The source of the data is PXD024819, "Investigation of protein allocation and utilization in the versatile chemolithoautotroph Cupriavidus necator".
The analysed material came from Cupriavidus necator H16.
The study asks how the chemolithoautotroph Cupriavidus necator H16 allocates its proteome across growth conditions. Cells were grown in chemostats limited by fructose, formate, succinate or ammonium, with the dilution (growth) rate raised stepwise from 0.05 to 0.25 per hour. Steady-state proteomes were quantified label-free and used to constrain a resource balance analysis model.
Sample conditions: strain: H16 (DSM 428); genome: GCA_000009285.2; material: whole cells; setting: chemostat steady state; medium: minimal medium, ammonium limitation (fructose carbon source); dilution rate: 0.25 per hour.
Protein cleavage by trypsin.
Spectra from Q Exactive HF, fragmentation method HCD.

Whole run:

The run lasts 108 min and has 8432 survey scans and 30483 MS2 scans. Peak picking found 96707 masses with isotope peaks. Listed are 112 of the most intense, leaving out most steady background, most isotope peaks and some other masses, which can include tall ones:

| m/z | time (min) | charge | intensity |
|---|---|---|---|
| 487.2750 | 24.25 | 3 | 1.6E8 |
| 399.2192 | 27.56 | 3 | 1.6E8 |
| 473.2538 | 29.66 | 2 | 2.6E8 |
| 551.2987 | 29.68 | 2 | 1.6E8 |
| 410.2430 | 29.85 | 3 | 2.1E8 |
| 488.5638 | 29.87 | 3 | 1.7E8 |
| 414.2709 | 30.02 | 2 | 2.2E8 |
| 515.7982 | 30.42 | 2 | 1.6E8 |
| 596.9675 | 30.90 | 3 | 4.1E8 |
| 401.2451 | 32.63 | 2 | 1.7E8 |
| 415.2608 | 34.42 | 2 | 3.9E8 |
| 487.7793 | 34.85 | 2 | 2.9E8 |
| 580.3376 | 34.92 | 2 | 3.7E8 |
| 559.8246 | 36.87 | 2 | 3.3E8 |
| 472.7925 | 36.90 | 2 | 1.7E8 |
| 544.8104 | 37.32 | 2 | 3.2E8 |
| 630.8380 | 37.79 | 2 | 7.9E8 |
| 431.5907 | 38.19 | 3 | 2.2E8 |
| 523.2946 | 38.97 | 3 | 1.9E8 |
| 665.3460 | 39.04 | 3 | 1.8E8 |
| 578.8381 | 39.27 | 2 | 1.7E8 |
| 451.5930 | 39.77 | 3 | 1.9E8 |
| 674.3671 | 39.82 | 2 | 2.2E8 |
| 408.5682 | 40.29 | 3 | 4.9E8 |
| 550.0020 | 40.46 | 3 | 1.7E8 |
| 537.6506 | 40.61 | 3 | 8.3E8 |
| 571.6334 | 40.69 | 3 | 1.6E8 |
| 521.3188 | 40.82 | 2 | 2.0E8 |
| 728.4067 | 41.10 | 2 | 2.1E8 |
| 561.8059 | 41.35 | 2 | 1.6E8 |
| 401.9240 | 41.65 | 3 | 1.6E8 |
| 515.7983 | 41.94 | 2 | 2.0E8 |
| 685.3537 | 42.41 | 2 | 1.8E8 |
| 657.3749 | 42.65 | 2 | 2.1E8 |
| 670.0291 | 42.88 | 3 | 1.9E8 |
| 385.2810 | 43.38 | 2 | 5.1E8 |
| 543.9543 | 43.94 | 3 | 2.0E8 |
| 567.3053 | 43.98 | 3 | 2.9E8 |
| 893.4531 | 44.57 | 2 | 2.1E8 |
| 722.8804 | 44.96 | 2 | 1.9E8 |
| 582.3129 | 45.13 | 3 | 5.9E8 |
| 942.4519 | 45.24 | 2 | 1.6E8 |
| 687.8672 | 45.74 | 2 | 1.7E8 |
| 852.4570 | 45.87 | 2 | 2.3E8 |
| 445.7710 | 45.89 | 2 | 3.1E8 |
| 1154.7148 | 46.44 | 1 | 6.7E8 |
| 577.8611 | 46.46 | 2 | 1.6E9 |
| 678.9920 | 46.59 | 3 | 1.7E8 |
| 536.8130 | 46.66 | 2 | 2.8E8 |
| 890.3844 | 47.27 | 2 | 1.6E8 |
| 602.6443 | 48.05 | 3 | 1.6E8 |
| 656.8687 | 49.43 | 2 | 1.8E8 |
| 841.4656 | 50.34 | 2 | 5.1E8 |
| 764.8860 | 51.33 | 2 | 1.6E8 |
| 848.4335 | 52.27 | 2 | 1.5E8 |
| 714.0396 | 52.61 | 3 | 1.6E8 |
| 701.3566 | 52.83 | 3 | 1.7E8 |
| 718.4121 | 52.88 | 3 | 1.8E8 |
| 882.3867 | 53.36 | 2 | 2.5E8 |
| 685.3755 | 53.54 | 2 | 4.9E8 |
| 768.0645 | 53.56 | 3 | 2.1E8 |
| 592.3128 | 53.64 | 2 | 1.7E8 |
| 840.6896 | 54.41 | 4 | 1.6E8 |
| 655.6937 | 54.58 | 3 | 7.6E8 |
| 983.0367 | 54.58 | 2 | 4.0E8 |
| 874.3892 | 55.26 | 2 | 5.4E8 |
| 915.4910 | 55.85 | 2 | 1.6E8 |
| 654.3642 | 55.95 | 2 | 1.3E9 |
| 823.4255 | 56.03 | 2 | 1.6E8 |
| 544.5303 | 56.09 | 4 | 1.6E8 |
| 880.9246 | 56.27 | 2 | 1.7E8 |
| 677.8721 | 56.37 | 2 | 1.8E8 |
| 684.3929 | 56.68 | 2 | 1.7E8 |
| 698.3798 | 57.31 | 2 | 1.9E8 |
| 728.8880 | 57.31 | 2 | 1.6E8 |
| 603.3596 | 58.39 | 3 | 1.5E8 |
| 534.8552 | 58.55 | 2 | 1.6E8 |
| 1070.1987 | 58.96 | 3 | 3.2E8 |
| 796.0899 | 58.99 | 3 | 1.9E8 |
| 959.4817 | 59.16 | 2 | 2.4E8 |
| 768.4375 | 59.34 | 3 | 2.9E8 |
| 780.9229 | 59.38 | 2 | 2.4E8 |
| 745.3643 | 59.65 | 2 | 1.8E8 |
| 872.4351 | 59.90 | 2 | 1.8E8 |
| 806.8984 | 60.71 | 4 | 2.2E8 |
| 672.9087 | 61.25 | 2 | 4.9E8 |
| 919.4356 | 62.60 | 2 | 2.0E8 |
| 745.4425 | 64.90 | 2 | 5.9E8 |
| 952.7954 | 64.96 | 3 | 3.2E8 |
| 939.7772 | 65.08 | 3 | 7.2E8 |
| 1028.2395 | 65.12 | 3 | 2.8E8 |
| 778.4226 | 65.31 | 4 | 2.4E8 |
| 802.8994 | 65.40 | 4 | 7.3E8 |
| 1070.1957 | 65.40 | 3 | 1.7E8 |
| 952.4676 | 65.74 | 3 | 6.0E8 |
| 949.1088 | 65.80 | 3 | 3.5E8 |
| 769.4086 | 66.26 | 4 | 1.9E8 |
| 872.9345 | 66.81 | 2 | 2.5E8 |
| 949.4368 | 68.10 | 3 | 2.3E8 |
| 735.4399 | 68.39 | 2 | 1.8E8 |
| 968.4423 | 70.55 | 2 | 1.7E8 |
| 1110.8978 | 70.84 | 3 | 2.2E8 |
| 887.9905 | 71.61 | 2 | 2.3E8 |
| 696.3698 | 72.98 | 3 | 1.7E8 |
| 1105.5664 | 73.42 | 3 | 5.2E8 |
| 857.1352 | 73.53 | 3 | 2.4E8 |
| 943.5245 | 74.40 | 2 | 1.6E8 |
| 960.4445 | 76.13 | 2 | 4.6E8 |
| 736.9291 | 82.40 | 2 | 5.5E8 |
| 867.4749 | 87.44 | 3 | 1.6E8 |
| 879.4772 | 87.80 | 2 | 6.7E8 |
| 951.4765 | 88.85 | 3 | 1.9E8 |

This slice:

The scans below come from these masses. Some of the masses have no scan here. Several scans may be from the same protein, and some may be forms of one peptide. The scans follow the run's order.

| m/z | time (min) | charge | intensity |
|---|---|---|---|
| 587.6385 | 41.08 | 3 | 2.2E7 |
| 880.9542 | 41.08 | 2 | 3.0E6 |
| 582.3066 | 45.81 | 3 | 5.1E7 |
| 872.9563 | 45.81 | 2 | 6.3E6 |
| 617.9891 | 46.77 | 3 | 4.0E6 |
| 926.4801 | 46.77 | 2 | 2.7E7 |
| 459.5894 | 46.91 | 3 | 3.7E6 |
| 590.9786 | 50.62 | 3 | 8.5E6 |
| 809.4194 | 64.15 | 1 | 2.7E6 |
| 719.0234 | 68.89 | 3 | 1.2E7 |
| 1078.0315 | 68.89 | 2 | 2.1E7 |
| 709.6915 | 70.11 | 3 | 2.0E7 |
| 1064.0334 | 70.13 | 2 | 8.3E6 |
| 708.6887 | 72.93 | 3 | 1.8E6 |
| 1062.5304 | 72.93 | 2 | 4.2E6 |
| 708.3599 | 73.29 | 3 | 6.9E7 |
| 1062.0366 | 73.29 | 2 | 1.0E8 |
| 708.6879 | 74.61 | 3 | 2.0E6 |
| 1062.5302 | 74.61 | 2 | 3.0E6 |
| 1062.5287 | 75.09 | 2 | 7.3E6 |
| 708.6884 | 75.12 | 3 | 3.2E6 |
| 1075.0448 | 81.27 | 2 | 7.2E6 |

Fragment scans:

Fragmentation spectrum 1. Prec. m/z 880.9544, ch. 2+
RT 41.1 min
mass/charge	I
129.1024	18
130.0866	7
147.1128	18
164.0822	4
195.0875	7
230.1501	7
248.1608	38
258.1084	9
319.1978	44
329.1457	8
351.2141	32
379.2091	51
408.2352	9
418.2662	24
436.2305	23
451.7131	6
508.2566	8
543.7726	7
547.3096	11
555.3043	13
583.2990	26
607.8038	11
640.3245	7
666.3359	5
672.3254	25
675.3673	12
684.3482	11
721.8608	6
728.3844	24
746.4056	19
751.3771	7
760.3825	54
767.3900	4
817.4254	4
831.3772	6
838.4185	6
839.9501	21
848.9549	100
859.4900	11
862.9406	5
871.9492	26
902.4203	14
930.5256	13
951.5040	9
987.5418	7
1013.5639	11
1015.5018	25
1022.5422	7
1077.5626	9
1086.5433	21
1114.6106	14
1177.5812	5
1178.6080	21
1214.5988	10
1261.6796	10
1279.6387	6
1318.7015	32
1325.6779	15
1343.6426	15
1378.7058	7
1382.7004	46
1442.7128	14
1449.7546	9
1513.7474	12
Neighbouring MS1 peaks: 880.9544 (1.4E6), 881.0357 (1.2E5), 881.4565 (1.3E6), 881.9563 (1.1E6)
Matches: {"AGLHGFTM[Oxidation]ALAQEVATK": "firm, 99%"}
Peak assignments:
848.9549 p-CH4SO++
760.3825 y14++
379.2091 b4
1382.7004 y13
319.1978 y3
248.1608 y2
351.2141 a4
1318.7015 y13-CH4SO
871.9492 p-H2O++
583.2990 b6
672.3254 b13++
1015.5018 b10
418.2662 y4
728.3844 y14-CH4SO++
436.2305 b5
1086.5433 b11
1178.6080 y11
746.4056 y7
147.1128 y1
129.1024 y1-H2O
1343.6426 b13
1325.6779 y12
1114.6106 y11-CH4SO
902.4203 b9
1442.7128 b14
555.3043 a6
930.5256 y9
675.3673 y6
1513.7474 b15
547.3096 y5
859.4900 y8
1013.5639 y10-CH4SO
607.8038 b12++
684.3482 b7
1214.5988 b12
1261.6796 y12-CH4SO
408.2352 a5
1449.7546 b15-CH4SO
1077.5626 y10
951.5040 b10-CH4SO
258.1084 int. QE
508.2566 b10++
329.1457 int. AQE
751.3771 y14-H2O++
130.0866 y1-NH3
1378.7058 b14-CH4SO
1022.5422 b11-CH4SO
195.0875 int. HG
543.7726 b11++
230.1501 y2-H2O
831.3772 b8
1279.6387 b13-CH4SO
721.8608 b14++
838.4185 b9-CH4SO
451.7131 b9++
666.3359 b7-H2O

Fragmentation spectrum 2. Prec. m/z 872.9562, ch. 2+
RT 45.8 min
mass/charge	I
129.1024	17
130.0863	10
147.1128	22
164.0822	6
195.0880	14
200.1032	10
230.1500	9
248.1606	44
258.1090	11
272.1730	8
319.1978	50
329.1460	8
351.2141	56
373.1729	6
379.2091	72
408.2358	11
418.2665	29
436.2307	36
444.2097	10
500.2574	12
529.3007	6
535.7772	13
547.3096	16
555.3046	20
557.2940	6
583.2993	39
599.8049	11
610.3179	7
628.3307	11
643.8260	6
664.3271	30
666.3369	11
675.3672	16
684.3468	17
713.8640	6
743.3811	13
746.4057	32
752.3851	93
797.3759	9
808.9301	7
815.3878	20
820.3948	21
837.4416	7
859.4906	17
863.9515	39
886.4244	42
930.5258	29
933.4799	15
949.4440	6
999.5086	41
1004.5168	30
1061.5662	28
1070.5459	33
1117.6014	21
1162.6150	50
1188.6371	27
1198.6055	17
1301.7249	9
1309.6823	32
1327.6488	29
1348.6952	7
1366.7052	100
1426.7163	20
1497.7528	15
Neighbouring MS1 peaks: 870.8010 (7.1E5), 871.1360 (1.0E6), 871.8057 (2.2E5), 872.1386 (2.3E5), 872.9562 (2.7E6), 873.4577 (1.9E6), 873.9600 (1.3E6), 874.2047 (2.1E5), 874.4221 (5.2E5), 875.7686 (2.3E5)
Against scan 1, this peptide measures about 16.00 Da lighter. Shared peaks include that scan's y2, y3, y4, y5, y6, y7, y8 and y9. Shifted by that mass, divided by the ion's charge: that scan's b8 to 815.3878, b9 to 886.4244, b10 to 999.5086, b10++ to 500.2574, b11 to 1070.5459.
Matches: {"AGLHGFTMALAQEVATK": "firm, 99%"}
Peak assignments:
1366.7052 y13
752.3851 y14++
379.2091 b4
351.2141 a4
319.1978 y3
1162.6150 y11
248.1606 y2
886.4244 b9
999.5086 b10
583.2993 b6
863.9515 p-H2O++
436.2307 b5
1070.5459 b11
1309.6823 y12
746.4057 y7
664.3271 b13++
930.5258 y9
1327.6488 b13
418.2665 y4
1061.5662 y10
147.1128 y1
1426.7163 b14
555.3046 a6
815.3878 b8
129.1024 y1-H2O
684.3468 b7
859.4906 y8
1198.6055 b12
675.3672 y6
547.3096 y5
1497.7528 b15
195.0880 int. HG
535.7772 b11++
743.3811 y14-H2O++
500.2574 b10++
666.3369 b7-H2O
258.1090 int. QE
599.8049 b12++
408.2358 a5
130.0863 y1-NH3
200.1032 int. AQ
797.3759 b8-H2O
230.1500 y2-H2O
329.1460 int. AQE
837.4416 y16++
1348.6952 y13-H2O
808.9301 y15++
529.3007 y5-H2O
713.8640 b14++
Further peaks fit a co-eluting peptide: TGVDALAIAIGTSHGAYK, 2+, precursor 872.97. Ions: b4 373.1729, b5 444.2097, b6 557.2940, b7 628.3307, y8 820.3948, y9 933.4799, y10 1004.5168, y11 1117.6014, y12 1188.6371, y13 1301.7249

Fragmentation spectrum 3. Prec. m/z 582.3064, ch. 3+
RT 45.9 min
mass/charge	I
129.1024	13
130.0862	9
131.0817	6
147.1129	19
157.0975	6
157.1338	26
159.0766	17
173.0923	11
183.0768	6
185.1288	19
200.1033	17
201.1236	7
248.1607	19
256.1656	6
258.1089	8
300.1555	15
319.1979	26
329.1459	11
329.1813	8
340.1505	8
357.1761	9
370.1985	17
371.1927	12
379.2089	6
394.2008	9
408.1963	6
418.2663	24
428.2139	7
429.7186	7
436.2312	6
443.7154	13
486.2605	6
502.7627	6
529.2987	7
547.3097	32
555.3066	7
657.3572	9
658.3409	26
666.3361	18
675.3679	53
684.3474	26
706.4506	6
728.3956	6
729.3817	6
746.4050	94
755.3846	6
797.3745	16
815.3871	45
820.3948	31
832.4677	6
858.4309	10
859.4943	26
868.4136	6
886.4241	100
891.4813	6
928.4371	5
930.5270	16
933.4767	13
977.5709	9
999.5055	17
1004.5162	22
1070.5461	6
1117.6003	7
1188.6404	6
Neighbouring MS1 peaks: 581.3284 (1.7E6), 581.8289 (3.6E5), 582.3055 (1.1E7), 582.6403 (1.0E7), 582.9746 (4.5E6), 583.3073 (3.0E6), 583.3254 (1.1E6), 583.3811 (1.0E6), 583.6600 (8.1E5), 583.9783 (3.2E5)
The same neutral mass as scan 2, at another charge and at about the same time. Recurring here: that scan's y2, y3, y4, y5, y6, y7, y8 and y9.
Matches: {"AGLHGFTMALAQEVATK": "firm, 99%"}
Peak assignments:
886.4241 b9
746.4050 y7
675.3679 y6
815.3871 b8
547.3097 y5
157.1338 int. AL-CO
319.1979 y3
859.4943 y8
684.3474 b7
658.3409 y6-NH3
418.2663 y4
185.1288 int. AL
248.1607 y2
147.1129 y1
666.3361 b7-H2O
999.5055 b10
200.1033 int. AQ
797.3745 b8-H2O
930.5270 y9
300.1555 int. EVA
443.7154 b9++
129.1024 y1-H2O
329.1459 int. AQE
173.0923 int. AT
858.4309 a9
357.1761 int. QEV
657.3572 y6-H2O
130.0862 y1-NH3
258.1089 int. QE
329.1813 y6-H2O++
428.2139 int. AQEV
201.1236 y4-NH3++
529.2987 y5-H2O
868.4136 b9-H2O
256.1656 int. ALA
408.1963 b8++
379.2089 b4
728.3956 y7-H2O
436.2312 b5
1070.5461 b11
729.3817 y7-NH3
Further peaks fit a co-eluting peptide: TGVDALAIAIGTSHGAYK, 3+, precursor 582.31. Ions: b2 159.0766, y8 820.3948, y9 933.4767, y10 1004.5162, y11 1117.6003, y12 1188.6404

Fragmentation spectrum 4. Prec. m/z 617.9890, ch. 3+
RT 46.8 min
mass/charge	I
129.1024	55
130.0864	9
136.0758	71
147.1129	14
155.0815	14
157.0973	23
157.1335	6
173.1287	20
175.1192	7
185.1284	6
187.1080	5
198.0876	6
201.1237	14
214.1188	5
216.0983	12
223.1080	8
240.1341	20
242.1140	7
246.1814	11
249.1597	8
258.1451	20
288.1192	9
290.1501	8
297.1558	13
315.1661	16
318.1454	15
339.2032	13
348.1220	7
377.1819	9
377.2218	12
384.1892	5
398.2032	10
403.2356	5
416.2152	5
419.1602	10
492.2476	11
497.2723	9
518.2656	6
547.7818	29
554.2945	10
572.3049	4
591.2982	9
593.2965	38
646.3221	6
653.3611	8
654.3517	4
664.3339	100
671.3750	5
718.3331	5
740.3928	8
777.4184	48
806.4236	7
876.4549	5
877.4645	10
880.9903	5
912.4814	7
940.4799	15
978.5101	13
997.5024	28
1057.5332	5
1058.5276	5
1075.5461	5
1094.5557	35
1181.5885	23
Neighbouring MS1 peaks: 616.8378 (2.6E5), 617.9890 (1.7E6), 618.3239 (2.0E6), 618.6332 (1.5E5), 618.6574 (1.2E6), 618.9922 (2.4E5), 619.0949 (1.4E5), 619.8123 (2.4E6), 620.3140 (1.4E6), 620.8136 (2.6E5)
Matches: {"GVTVNTVSPGYIATDMVK": "firm, 99%"}
Peak assignments:
664.3339 y6
136.0758 immonium Y
129.1024 a2
777.4184 y7
593.2965 y5
1094.5557 y10
547.7818 y10++
997.5024 y9
157.0973 b2
1181.5885 y11
258.1451 b3
173.1287 int. VT-CO
240.1341 b3-H2O
315.1661 int. TVN
940.4799 y8
318.1454 int. PGY
201.1237 int. VT
155.0815 int. PG
147.1129 y1
297.1558 y5++
339.2032 b4-H2O
216.0983 int. NT
377.2218 y3
492.2476 y4
246.1814 y2
419.1602 int. ATDM
554.2945 b6-H2O
591.2982 y11++
288.1192 int. ATD
130.0864 y1-NH3
653.3611 b7-H2O
740.3928 b8-H2O
242.1140 int. SPG
348.1220 int. TDM
912.4814 b10
646.3221 y6-H2O
157.1335 int. IA-CO
185.1284 int. IA
198.0876 int. NT-H2O
1058.5276 b11-H2O isotope
416.2152 int. TVNT
1075.5461 b11
214.1188 int. VN
671.3750 b7
1057.5332 b11-H2O
187.1080 int. VS
654.3517 b7-NH3
572.3049 b6

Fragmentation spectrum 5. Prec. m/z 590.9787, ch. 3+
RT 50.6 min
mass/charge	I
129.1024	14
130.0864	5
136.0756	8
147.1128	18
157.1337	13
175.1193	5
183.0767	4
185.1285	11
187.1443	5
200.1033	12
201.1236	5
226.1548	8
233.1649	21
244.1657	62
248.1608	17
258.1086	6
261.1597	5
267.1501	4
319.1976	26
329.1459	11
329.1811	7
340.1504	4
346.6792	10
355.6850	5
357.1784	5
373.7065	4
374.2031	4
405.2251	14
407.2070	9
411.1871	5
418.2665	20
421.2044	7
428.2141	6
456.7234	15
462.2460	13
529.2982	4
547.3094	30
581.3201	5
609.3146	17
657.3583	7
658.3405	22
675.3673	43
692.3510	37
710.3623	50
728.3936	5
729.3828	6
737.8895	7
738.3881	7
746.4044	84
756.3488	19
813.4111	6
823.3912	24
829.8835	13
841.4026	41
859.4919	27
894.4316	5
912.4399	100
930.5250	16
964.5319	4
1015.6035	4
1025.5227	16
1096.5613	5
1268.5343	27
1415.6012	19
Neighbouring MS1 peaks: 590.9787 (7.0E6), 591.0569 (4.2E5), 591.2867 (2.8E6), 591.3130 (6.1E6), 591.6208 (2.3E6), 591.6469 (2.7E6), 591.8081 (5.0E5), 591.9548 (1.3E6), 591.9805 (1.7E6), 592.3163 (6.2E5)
Against scan 2, the neutral mass is about 26.02 Da heavier. The peaks in common include that scan's y2, y3, y4, y5, y6, y7, y8 and y9. Moved by the same mass: scan 2's b4 to 405.2251, b5 to 462.2460, b6 to 609.3146, b7 to 710.3623, b8 to 841.4026.
Matches: {"[Delta:H(2)C(2)]-AGLHGFTMALAQEVATK": "fair, 65%"}
Peak assignments:
912.4399 b9
746.4044 y7
710.3623 b7
675.3673 y6
841.4026 b8
692.3510 b7-H2O
547.3094 y5
859.4919 y8
319.1976 y3
823.3912 b8-H2O
658.3405 y6-NH3
418.2665 y4
147.1128 y1
609.3146 b6
248.1608 y2
1025.5227 b10
930.5250 y9
456.7234 b9++
405.2251 b4
129.1024 y1-H2O
157.1337 int. AL-CO
462.2460 b5
200.1033 int. AQ
185.1285 int. AL
329.1459 int. AQE
346.6792 b7-H2O++
421.2044 b8++
657.3583 y6-H2O
329.1811 y6-H2O++
428.2141 int. AQEV
258.1086 int. QE
813.4111 a8
729.3828 y7-NH3
355.6850 b7++
728.3936 y7-H2O
1096.5613 b11
130.0864 y1-NH3
894.4316 b9-H2O
581.3201 a6
357.1784 int. QEV
201.1236 y4-NH3++
529.2982 y5-H2O
373.7065 y7++

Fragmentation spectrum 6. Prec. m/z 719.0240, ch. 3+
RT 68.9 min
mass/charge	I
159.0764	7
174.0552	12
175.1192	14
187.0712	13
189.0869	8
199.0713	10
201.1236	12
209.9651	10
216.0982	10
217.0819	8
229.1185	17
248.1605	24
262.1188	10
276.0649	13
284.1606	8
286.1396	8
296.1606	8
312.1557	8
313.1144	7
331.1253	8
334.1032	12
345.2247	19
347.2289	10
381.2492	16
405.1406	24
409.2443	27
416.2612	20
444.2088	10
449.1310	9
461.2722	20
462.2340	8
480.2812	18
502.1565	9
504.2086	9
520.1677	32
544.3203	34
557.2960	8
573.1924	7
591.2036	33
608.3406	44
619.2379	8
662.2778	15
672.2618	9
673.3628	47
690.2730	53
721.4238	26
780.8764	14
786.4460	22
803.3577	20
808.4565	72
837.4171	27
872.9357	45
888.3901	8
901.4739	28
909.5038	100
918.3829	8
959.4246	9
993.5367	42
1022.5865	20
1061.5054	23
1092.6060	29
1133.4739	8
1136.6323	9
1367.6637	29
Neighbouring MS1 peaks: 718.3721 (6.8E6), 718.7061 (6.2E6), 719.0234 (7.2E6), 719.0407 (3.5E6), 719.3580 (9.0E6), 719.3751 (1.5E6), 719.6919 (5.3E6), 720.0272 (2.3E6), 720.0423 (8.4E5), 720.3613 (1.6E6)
Matches: {"ADW[Dioxidation]DAVIDTNLTSLFNVTK": "good, 90%"}
Peak assignments:
909.5038 y8
808.4565 y7
690.2730 b6
608.3406 y5
591.2036 b5
520.1677 b4
721.4238 y6
405.1406 b3
248.1605 y2
1022.5865 y9
461.2722 y4
803.3577 b7
229.1185 int. ID
662.2778 a6
187.0712 b2
334.1032 int. DW[Dioxidation]
201.1236 int. SL
216.0982 int. TN
262.1188 int. FN
444.2088 int. IDTN
347.2289 y3
199.0713 int. DT-H2O
672.2618 b6-H2O
1136.6323 y10
502.1565 b4-H2O
504.2086 int. W[Dioxidation]DAV
449.1310 int. DW[Dioxidation]D
918.3829 b8
296.1606 y5-NH3++
331.1253 int. DTN
286.1396 int. DAV
462.2340 int. SLFN
217.0819 int. DT
189.0869 int. TS
1133.4739 b10
313.1144 int. DTN-H2O
159.0764 a2
573.1924 b5-H2O

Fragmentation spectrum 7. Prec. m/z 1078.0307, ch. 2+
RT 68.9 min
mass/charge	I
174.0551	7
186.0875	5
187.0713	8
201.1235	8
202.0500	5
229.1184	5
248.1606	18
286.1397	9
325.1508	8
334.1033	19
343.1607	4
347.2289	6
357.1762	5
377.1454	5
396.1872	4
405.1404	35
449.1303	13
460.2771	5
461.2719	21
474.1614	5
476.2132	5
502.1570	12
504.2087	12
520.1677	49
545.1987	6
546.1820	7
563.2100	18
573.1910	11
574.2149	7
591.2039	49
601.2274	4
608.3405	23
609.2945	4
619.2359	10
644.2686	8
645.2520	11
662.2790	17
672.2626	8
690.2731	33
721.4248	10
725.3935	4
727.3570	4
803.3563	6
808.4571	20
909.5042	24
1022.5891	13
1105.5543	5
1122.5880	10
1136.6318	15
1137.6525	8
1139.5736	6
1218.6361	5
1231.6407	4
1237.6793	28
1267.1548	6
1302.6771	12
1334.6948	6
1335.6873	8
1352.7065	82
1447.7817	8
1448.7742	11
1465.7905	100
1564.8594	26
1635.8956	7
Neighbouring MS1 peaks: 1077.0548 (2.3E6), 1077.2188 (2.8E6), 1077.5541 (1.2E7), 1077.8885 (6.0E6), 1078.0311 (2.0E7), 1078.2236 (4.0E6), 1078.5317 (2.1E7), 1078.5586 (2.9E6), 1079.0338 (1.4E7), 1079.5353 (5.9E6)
The same neutral mass as scan 6, in a different charge state and at about the same time. Shared peaks include that scan's y3, y4, y5, y6, y7, y8, y9 and y10.
Matches: {"ADW[Dioxidation]DAVIDTNLTSLFNVTK": "good, 90%"}
Peak assignments:
1465.7905 y13
1352.7065 y12
591.2039 b5
520.1677 b4
405.1404 b3
690.2731 b6
1237.6793 y11
1564.8594 y14
909.5042 y8
608.3405 y5
461.2719 y4
808.4571 y7
334.1033 int. DW[Dioxidation]
563.2100 a5
248.1606 y2
662.2790 a6
1136.6318 y10
1022.5891 y9
449.1303 int. DW[Dioxidation]D
502.1570 b4-H2O
504.2087 int. W[Dioxidation]DAV
573.1910 b5-H2O
1448.7742 y13-NH3
721.4248 y6
286.1397 int. DAV
187.0713 b2
1447.7817 y13-H2O
1335.6873 y12-NH3
672.2626 b6-H2O
201.1235 int. SL
1635.8956 y15
803.3563 b7
347.2289 y3
1334.6948 y12-H2O
377.1454 a3
229.1184 int. ID

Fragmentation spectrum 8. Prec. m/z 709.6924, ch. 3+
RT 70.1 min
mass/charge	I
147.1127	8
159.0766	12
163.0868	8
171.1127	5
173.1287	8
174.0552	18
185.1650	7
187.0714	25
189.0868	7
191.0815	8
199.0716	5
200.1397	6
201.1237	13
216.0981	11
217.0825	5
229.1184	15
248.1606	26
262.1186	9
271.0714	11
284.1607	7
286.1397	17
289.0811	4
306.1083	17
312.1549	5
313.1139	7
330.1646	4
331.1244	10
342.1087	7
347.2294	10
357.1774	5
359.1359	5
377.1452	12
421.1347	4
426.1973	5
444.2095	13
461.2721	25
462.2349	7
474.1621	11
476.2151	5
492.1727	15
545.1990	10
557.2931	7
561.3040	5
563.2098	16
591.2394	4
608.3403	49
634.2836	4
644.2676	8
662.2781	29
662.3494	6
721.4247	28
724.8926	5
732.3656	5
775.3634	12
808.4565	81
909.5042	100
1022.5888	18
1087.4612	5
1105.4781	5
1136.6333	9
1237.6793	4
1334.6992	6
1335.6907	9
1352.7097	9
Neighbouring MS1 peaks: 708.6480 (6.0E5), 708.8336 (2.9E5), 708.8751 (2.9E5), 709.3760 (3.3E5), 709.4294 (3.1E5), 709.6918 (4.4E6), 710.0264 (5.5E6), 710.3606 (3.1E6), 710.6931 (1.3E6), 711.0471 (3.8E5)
Against scan 7, the neutral mass is about 27.99 Da lighter. Shared peaks include that scan's y5, y6, y7, y8, y9, y10, y11 and y12. Moved by the same mass: that scan's b3 to 377.1452, b4 to 492.1727, b5 to 563.2098, b6 to 662.2781, b7 to 775.3634.
Matches: {"ADW[Trp->Kynurenin]DAVIDTNLTSLFNVTK": "good, 90%"}
Peak assignments:
909.5042 y8
808.4565 y7
608.3403 y5
662.2781 b6
721.4247 y6
248.1606 y2
461.2721 y4
187.0714 b2
1022.5888 y9
306.1083 int. DW[Trp->Kynurenin]
286.1397 int. DAV
563.2098 b5
229.1184 int. ID
492.1727 b4
444.2095 int. IDTN
201.1237 int. SL
775.3634 b7
377.1452 b3
159.0766 a2
474.1621 b4-H2O
216.0981 int. TN
331.1244 int. DTN
545.1990 b5-H2O
347.2294 y3
1352.7097 y12
1136.6333 y10
1335.6907 y12-NH3
262.1186 int. FN
173.1287 int. SL-CO
644.2676 b6-H2O
147.1127 y1
462.2349 int. SLFN
189.0868 int. TS
313.1139 int. DTN-H2O
1334.6992 y12-H2O
217.0825 int. DT
1105.4781 b10
359.1359 b3-H2O
171.1127 int. AV
724.8926 y13-NH3++
199.0716 int. DT-H2O
476.2151 int. W[Trp->Kynurenin]DAV
1087.4612 b10-H2O
312.1549 int. IDT-H2O
1237.6793 y11
330.1646 int. IDT
634.2836 a6
421.1347 int. DW[Trp->Kynurenin]D

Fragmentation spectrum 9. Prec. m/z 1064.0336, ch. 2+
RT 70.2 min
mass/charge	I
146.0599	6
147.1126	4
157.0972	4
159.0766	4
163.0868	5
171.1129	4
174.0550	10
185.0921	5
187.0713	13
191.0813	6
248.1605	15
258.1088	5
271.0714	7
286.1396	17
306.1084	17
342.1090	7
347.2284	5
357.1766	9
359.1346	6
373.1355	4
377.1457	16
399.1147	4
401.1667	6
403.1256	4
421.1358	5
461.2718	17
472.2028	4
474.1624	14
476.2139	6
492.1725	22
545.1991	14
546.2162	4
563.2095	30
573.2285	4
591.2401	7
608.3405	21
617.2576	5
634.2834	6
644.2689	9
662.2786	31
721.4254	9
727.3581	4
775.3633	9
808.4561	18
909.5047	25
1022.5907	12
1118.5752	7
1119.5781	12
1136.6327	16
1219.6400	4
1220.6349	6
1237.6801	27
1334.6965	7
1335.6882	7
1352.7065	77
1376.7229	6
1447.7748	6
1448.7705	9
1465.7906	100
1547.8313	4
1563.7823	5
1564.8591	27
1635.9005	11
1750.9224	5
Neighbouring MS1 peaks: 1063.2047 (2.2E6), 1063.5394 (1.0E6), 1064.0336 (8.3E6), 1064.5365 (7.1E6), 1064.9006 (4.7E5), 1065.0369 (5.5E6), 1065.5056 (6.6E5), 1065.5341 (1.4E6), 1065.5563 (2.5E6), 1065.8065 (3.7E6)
Same neutral mass as scan 8, at another charge and at about the same time. Shared peaks include scan 8's y5, y6, y7, y8, y9, y10, y11 and y12.
Matches: {"ADW[Trp->Kynurenin]DAVIDTNLTSLFNVTK": "good, 90%"}
Peak assignments:
1465.7906 y13
1352.7065 y12
662.2786 b6
563.2095 b5
1237.6801 y11
1564.8591 y14
909.5047 y8
492.1725 b4
608.3405 y5
808.4561 y7
461.2718 y4
306.1084 int. DW[Trp->Kynurenin]
286.1396 int. DAV
377.1457 b3
1136.6327 y10
248.1605 y2
545.1991 b5-H2O
474.1624 b4-H2O
187.0713 b2
1022.5907 y9
1635.9005 y15
1448.7705 y13-NH3
644.2689 b6-H2O
775.3633 b7
721.4254 y6
1335.6882 y12-NH3
1334.6965 y12-H2O
634.2834 a6
476.2139 int. W[Trp->Kynurenin]DAV
359.1346 b3-H2O
1447.7748 y13-H2O
1750.9224 y16
421.1358 int. DW[Trp->Kynurenin]D
347.2284 y3
159.0766 a2
171.1129 int. AV
1547.8313 y14-NH3
147.1126 y1

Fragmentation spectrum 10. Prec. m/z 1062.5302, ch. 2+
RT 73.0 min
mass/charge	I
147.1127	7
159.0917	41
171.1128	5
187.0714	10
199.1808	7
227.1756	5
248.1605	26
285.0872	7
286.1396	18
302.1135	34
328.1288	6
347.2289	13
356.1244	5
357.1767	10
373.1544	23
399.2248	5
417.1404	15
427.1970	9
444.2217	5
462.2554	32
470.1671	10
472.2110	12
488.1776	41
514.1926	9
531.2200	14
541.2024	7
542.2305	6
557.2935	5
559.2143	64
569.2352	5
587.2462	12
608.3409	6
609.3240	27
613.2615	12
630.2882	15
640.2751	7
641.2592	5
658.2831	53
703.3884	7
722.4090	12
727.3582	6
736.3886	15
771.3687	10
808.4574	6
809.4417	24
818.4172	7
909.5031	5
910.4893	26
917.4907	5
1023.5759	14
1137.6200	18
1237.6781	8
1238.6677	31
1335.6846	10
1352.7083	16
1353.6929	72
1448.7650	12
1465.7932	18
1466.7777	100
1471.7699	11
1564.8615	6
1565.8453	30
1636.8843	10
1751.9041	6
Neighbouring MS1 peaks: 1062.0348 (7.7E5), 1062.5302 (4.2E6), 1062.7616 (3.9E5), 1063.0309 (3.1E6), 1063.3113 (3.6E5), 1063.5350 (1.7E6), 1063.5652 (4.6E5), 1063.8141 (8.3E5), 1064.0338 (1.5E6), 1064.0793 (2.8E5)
Relative to scan 9, this peptide measures about 3.01 Da lighter. Shared peaks include scan 9's b2, y1, y2 and y3.
Matches: {"ADWDAVIDTNLTSLFN[Deamidated]VTK": "firm, 99%"}
Peak assignments:
1466.7777 y13
1353.6929 y12
559.2143 b5
658.2831 b6
488.1776 b4
159.0917 immonium W
302.1135 int. DW
462.2554 y4
1238.6677 y11
1565.8453 y14
609.3240 y5
248.1605 y2
910.4893 y8
809.4417 y7
373.1544 b3
286.1396 int. DAV
1137.6200 y10
417.1404 int. DWD
630.2882 a6
531.2200 a5
1023.5759 y9
347.2289 y3
722.4090 y6
1448.7650 y13-H2O
1636.8843 y15
470.1671 b4-H2O
187.0714 b2
1335.6846 y12-H2O
771.3687 b7
541.2024 b5-H2O
147.1127 y1
640.2751 b6-H2O
1751.9041 y16
399.2248 int. DAVI
171.1128 int. AV

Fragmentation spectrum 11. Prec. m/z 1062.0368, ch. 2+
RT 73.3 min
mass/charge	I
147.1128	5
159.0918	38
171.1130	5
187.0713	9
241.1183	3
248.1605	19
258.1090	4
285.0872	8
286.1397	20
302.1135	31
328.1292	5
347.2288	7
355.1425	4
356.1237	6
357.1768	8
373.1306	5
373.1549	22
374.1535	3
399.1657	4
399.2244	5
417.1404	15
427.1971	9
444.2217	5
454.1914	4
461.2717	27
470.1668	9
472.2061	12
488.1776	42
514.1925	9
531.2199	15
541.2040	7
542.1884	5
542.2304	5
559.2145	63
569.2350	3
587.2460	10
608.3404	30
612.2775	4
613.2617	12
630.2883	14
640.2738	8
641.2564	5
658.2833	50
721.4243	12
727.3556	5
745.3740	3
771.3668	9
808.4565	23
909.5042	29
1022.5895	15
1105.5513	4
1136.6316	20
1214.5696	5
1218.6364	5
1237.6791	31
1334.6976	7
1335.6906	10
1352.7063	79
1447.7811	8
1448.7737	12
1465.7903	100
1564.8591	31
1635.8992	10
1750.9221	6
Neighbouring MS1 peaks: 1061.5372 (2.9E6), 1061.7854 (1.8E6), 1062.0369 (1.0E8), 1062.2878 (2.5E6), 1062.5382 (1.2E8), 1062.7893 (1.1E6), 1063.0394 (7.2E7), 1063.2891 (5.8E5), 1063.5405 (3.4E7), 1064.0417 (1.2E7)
Against scan 10, the neutral mass is about 0.99 Da lighter. The peaks in common include scan 10's b3, b4, b5, b6, b7, y1, y2 and y3. Moved by the same mass: scan 10's y4 to 461.2717, y5 to 608.3404, y6 to 721.4243, y7 to 808.4565, y8 to 909.5042.
Matches: {"ADWDAVIDTNLTSLFNVTK": "firm, 99%"}
Peak assignments:
1465.7903 y13
1352.7063 y12
559.2145 b5
658.2833 b6
488.1776 b4
159.0918 immonium W
302.1135 int. DW
1564.8591 y14
1237.6791 y11
608.3404 y5
909.5042 y8
461.2717 y4
808.4565 y7
373.1549 b3
286.1397 int. DAV
1136.6316 y10
248.1605 y2
1022.5895 y9
417.1404 int. DWD
531.2199 a5
630.2883 a6
1448.7737 y13-NH3
721.4243 y6
1335.6906 y12-NH3
1635.8992 y15
470.1668 b4-H2O
187.0713 b2
771.3668 b7
640.2738 b6-H2O
1447.7811 y13-H2O
541.2040 b5-H2O
347.2288 y3
1334.6976 y12-H2O
1750.9221 y16
147.1128 y1
399.2244 int. DAVI
171.1130 int. AV
1214.5696 b11
355.1425 b3-H2O

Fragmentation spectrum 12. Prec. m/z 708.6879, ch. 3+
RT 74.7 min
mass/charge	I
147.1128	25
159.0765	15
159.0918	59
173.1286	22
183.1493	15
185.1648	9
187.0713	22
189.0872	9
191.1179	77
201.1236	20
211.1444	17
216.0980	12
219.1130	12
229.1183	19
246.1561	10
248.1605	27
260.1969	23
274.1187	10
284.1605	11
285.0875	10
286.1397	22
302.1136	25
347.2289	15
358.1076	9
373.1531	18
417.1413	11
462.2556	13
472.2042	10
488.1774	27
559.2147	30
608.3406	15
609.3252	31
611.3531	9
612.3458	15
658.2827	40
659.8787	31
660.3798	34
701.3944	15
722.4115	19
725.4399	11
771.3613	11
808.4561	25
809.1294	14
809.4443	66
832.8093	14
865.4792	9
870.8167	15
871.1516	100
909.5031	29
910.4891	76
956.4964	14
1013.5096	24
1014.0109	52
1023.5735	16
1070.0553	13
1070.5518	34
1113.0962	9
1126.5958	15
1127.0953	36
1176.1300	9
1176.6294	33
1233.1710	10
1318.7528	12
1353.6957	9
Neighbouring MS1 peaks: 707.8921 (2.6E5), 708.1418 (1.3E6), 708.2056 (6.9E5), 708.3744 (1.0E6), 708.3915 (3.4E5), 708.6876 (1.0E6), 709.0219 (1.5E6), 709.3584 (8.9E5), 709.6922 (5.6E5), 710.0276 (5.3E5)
The same neutral mass as scan 10, in a different charge state, but 2 min later. The peaks in common include scan 10's y3, y4, y5, y6, y7, y8, y9 and y12.
Matches: {"ADWDAVIDTNLTSLFN[Deamidated]VTK": "firm, 99%"}
Peak assignments:
910.4891 y8
809.4443 y7
159.0918 immonium W
658.2827 b6
609.3252 y5
559.2147 b5
248.1605 y2
488.1774 b4
147.1128 y1
286.1397 int. DAV
187.0713 b2
722.4115 y6
373.1531 b3
1023.5735 y9
159.0765 a2
347.2289 y3
462.2556 y4
417.1413 int. DWD
771.3613 b7
1353.6957 y12

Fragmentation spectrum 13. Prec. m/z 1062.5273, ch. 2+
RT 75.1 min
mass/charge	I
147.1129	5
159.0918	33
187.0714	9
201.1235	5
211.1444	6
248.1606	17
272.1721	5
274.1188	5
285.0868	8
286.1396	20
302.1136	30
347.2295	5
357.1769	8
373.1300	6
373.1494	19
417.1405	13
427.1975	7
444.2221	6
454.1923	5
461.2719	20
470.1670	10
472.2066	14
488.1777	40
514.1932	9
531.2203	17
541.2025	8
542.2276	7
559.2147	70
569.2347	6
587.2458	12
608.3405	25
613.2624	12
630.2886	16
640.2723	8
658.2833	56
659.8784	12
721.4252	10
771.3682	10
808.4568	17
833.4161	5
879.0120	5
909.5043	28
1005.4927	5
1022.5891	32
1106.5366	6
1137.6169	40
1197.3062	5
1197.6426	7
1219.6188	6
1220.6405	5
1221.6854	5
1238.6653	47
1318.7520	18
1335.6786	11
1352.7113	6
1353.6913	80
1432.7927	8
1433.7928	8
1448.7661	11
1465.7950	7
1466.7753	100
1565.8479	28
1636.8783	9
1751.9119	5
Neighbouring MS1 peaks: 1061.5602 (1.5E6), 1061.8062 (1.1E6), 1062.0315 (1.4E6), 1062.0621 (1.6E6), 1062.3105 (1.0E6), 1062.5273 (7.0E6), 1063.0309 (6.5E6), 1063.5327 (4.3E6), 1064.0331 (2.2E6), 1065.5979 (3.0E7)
The same neutral mass as scan 12, in a different charge state and at about the same time. A modification may sit on another residue here, which would move the fragments between the two sites. Shared peaks include that scan's b4, b5, b6, b7, y1, y2, y3 and y12.
Matches: {"ADWDAVIDTN[Deamidated]LTSLFNVTK": "firm, 99%"}
Peak assignments:
1466.7753 y13
1353.6913 y12
559.2147 b5
658.2833 b6
1238.6653 y11
488.1777 b4
1137.6169 y10
159.0918 immonium W
1022.5891 y9
302.1136 int. DW
909.5043 y8
1565.8479 y14
608.3405 y5
461.2719 y4
286.1396 int. DAV
373.1494 b3
248.1606 y2
531.2203 a5
808.4568 y7
630.2886 a6
417.1405 int. DWD
1335.6786 y12-H2O
1448.7661 y13-H2O
470.1670 b4-H2O
771.3682 b7
721.4252 y6
1636.8783 y15
187.0714 b2
541.2025 b5-H2O
640.2723 b6-H2O
201.1235 int. SL
347.2295 y3
274.1188 int. DW-CO
1751.9119 y16
147.1129 y1

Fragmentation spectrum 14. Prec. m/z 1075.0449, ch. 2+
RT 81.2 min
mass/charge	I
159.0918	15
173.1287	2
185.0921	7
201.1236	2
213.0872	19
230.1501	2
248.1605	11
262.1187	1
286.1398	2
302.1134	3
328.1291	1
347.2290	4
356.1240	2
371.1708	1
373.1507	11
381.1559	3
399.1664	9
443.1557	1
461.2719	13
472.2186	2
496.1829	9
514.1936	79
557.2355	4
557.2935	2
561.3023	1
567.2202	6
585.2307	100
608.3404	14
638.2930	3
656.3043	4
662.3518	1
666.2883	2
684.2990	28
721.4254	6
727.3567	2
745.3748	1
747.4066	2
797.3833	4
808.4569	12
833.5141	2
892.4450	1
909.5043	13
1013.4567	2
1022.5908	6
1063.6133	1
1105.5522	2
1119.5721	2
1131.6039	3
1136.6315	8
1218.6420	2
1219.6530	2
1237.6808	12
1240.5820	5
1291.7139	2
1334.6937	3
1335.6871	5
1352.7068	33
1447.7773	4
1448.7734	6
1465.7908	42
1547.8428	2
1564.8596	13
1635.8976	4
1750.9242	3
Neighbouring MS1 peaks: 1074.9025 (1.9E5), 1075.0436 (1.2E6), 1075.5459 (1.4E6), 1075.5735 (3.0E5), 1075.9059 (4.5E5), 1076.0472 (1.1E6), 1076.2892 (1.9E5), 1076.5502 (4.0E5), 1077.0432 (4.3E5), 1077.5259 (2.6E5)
Against scan 11, the neutral mass is about 26.02 Da heavier. Recurring here: that scan's y9, y10, y11, y12, y13, y14, y15 and y16. Shifted by that mass: scan 11's b2 to 213.0872, b3 to 399.1664, b4 to 514.1936, b5 to 585.2307, b6 to 684.2990.
Matches: {"[Delta:H(2)C(2)]-ADWDAVIDTNLTSLFNVTK": "fair, 75%"}
Peak assignments:
585.2307 b5
514.1936 b4
1465.7908 y13
1352.7068 y12
684.2990 b6
213.0872 b2
159.0918 immonium W
608.3404 y5
461.2719 y4
909.5043 y8
1564.8596 y14
1237.6808 y11
808.4569 y7
373.1507 int. WDA
248.1605 y2
399.1664 b3
496.1829 b4-H2O
1136.6315 y10
185.0921 a2
567.2202 b5-H2O
1022.5908 y9
1448.7734 y13-NH3
721.4254 y6
1240.5820 b11
1335.6871 y12-NH3
1635.8976 y15
656.3043 a6
797.3833 b7
1447.7773 y13-H2O
347.2290 y3
557.2355 a5
302.1134 int. DW
1334.6937 y12-H2O
1750.9242 y16
381.1559 b3-H2O
472.2186 int. WDAV
201.1236 int. SL
1013.4567 b9
1547.8428 y14-NH3
173.1287 int. SL-CO
666.2883 b6-H2O
230.1501 y2-H2O
286.1398 int. DAV
262.1187 int. FN
371.1708 a3

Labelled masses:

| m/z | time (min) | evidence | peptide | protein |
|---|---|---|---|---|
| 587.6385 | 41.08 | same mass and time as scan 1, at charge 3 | AGLHGFTM[Oxidation]ALAQEVATK | phaB |
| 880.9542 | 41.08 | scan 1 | AGLHGFTM[Oxidation]ALAQEVATK | phaB |
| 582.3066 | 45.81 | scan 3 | AGLHGFTMALAQEVATK | phaB |
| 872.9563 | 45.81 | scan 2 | AGLHGFTMALAQEVATK | phaB |
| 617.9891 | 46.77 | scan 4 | GVTVNTVSPGYIATDMVK | phaB |
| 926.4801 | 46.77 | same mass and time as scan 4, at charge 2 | GVTVNTVSPGYIATDMVK | phaB |
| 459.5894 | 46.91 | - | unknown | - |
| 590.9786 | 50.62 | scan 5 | [Delta:H(2)C(2)]-AGLHGFTMALAQEVATK (uncertain) | phaB, if the peptide is right |
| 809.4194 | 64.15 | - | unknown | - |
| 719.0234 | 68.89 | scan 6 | ADW[Dioxidation]DAVIDTNLTSLFNVTK | phaB |
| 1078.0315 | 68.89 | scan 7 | ADW[Dioxidation]DAVIDTNLTSLFNVTK | phaB |
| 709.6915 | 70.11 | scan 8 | ADW[Trp->Kynurenin]DAVIDTNLTSLFNVTK | phaB |
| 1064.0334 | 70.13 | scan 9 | ADW[Trp->Kynurenin]DAVIDTNLTSLFNVTK | phaB |
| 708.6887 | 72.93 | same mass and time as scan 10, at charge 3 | ADWDAVIDTNLTSLFN[Deamidated]VTK | phaB |
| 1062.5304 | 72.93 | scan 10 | ADWDAVIDTNLTSLFN[Deamidated]VTK | phaB |
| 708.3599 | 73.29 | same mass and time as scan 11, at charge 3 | ADWDAVIDTNLTSLFNVTK | phaB |
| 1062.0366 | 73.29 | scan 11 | ADWDAVIDTNLTSLFNVTK | phaB |
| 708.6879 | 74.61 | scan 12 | ADWDAVIDTNLTSLFN[Deamidated]VTK | phaB |
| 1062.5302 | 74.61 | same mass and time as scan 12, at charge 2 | ADWDAVIDTNLTSLFN[Deamidated]VTK | phaB |
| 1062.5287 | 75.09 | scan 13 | ADWDAVIDTN[Deamidated]LTSLFNVTK | phaB |
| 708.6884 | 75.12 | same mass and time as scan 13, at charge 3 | ADWDAVIDTN[Deamidated]LTSLFNVTK | phaB |
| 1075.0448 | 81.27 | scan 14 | [Delta:H(2)C(2)]-ADWDAVIDTNLTSLFNVTK (uncertain) | phaB, if the peptide is right |

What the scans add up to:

- Scans 1, 2, 3, 4, 6, 7, 8, 9, 10, 11, 12 and 13: 3 peptides of Acetoacetyl-CoA reductase (phaB, P14697). These scans cover residues 103-121 and 158-192 of its 246 residues. Scans 5 and 14 may belong here too.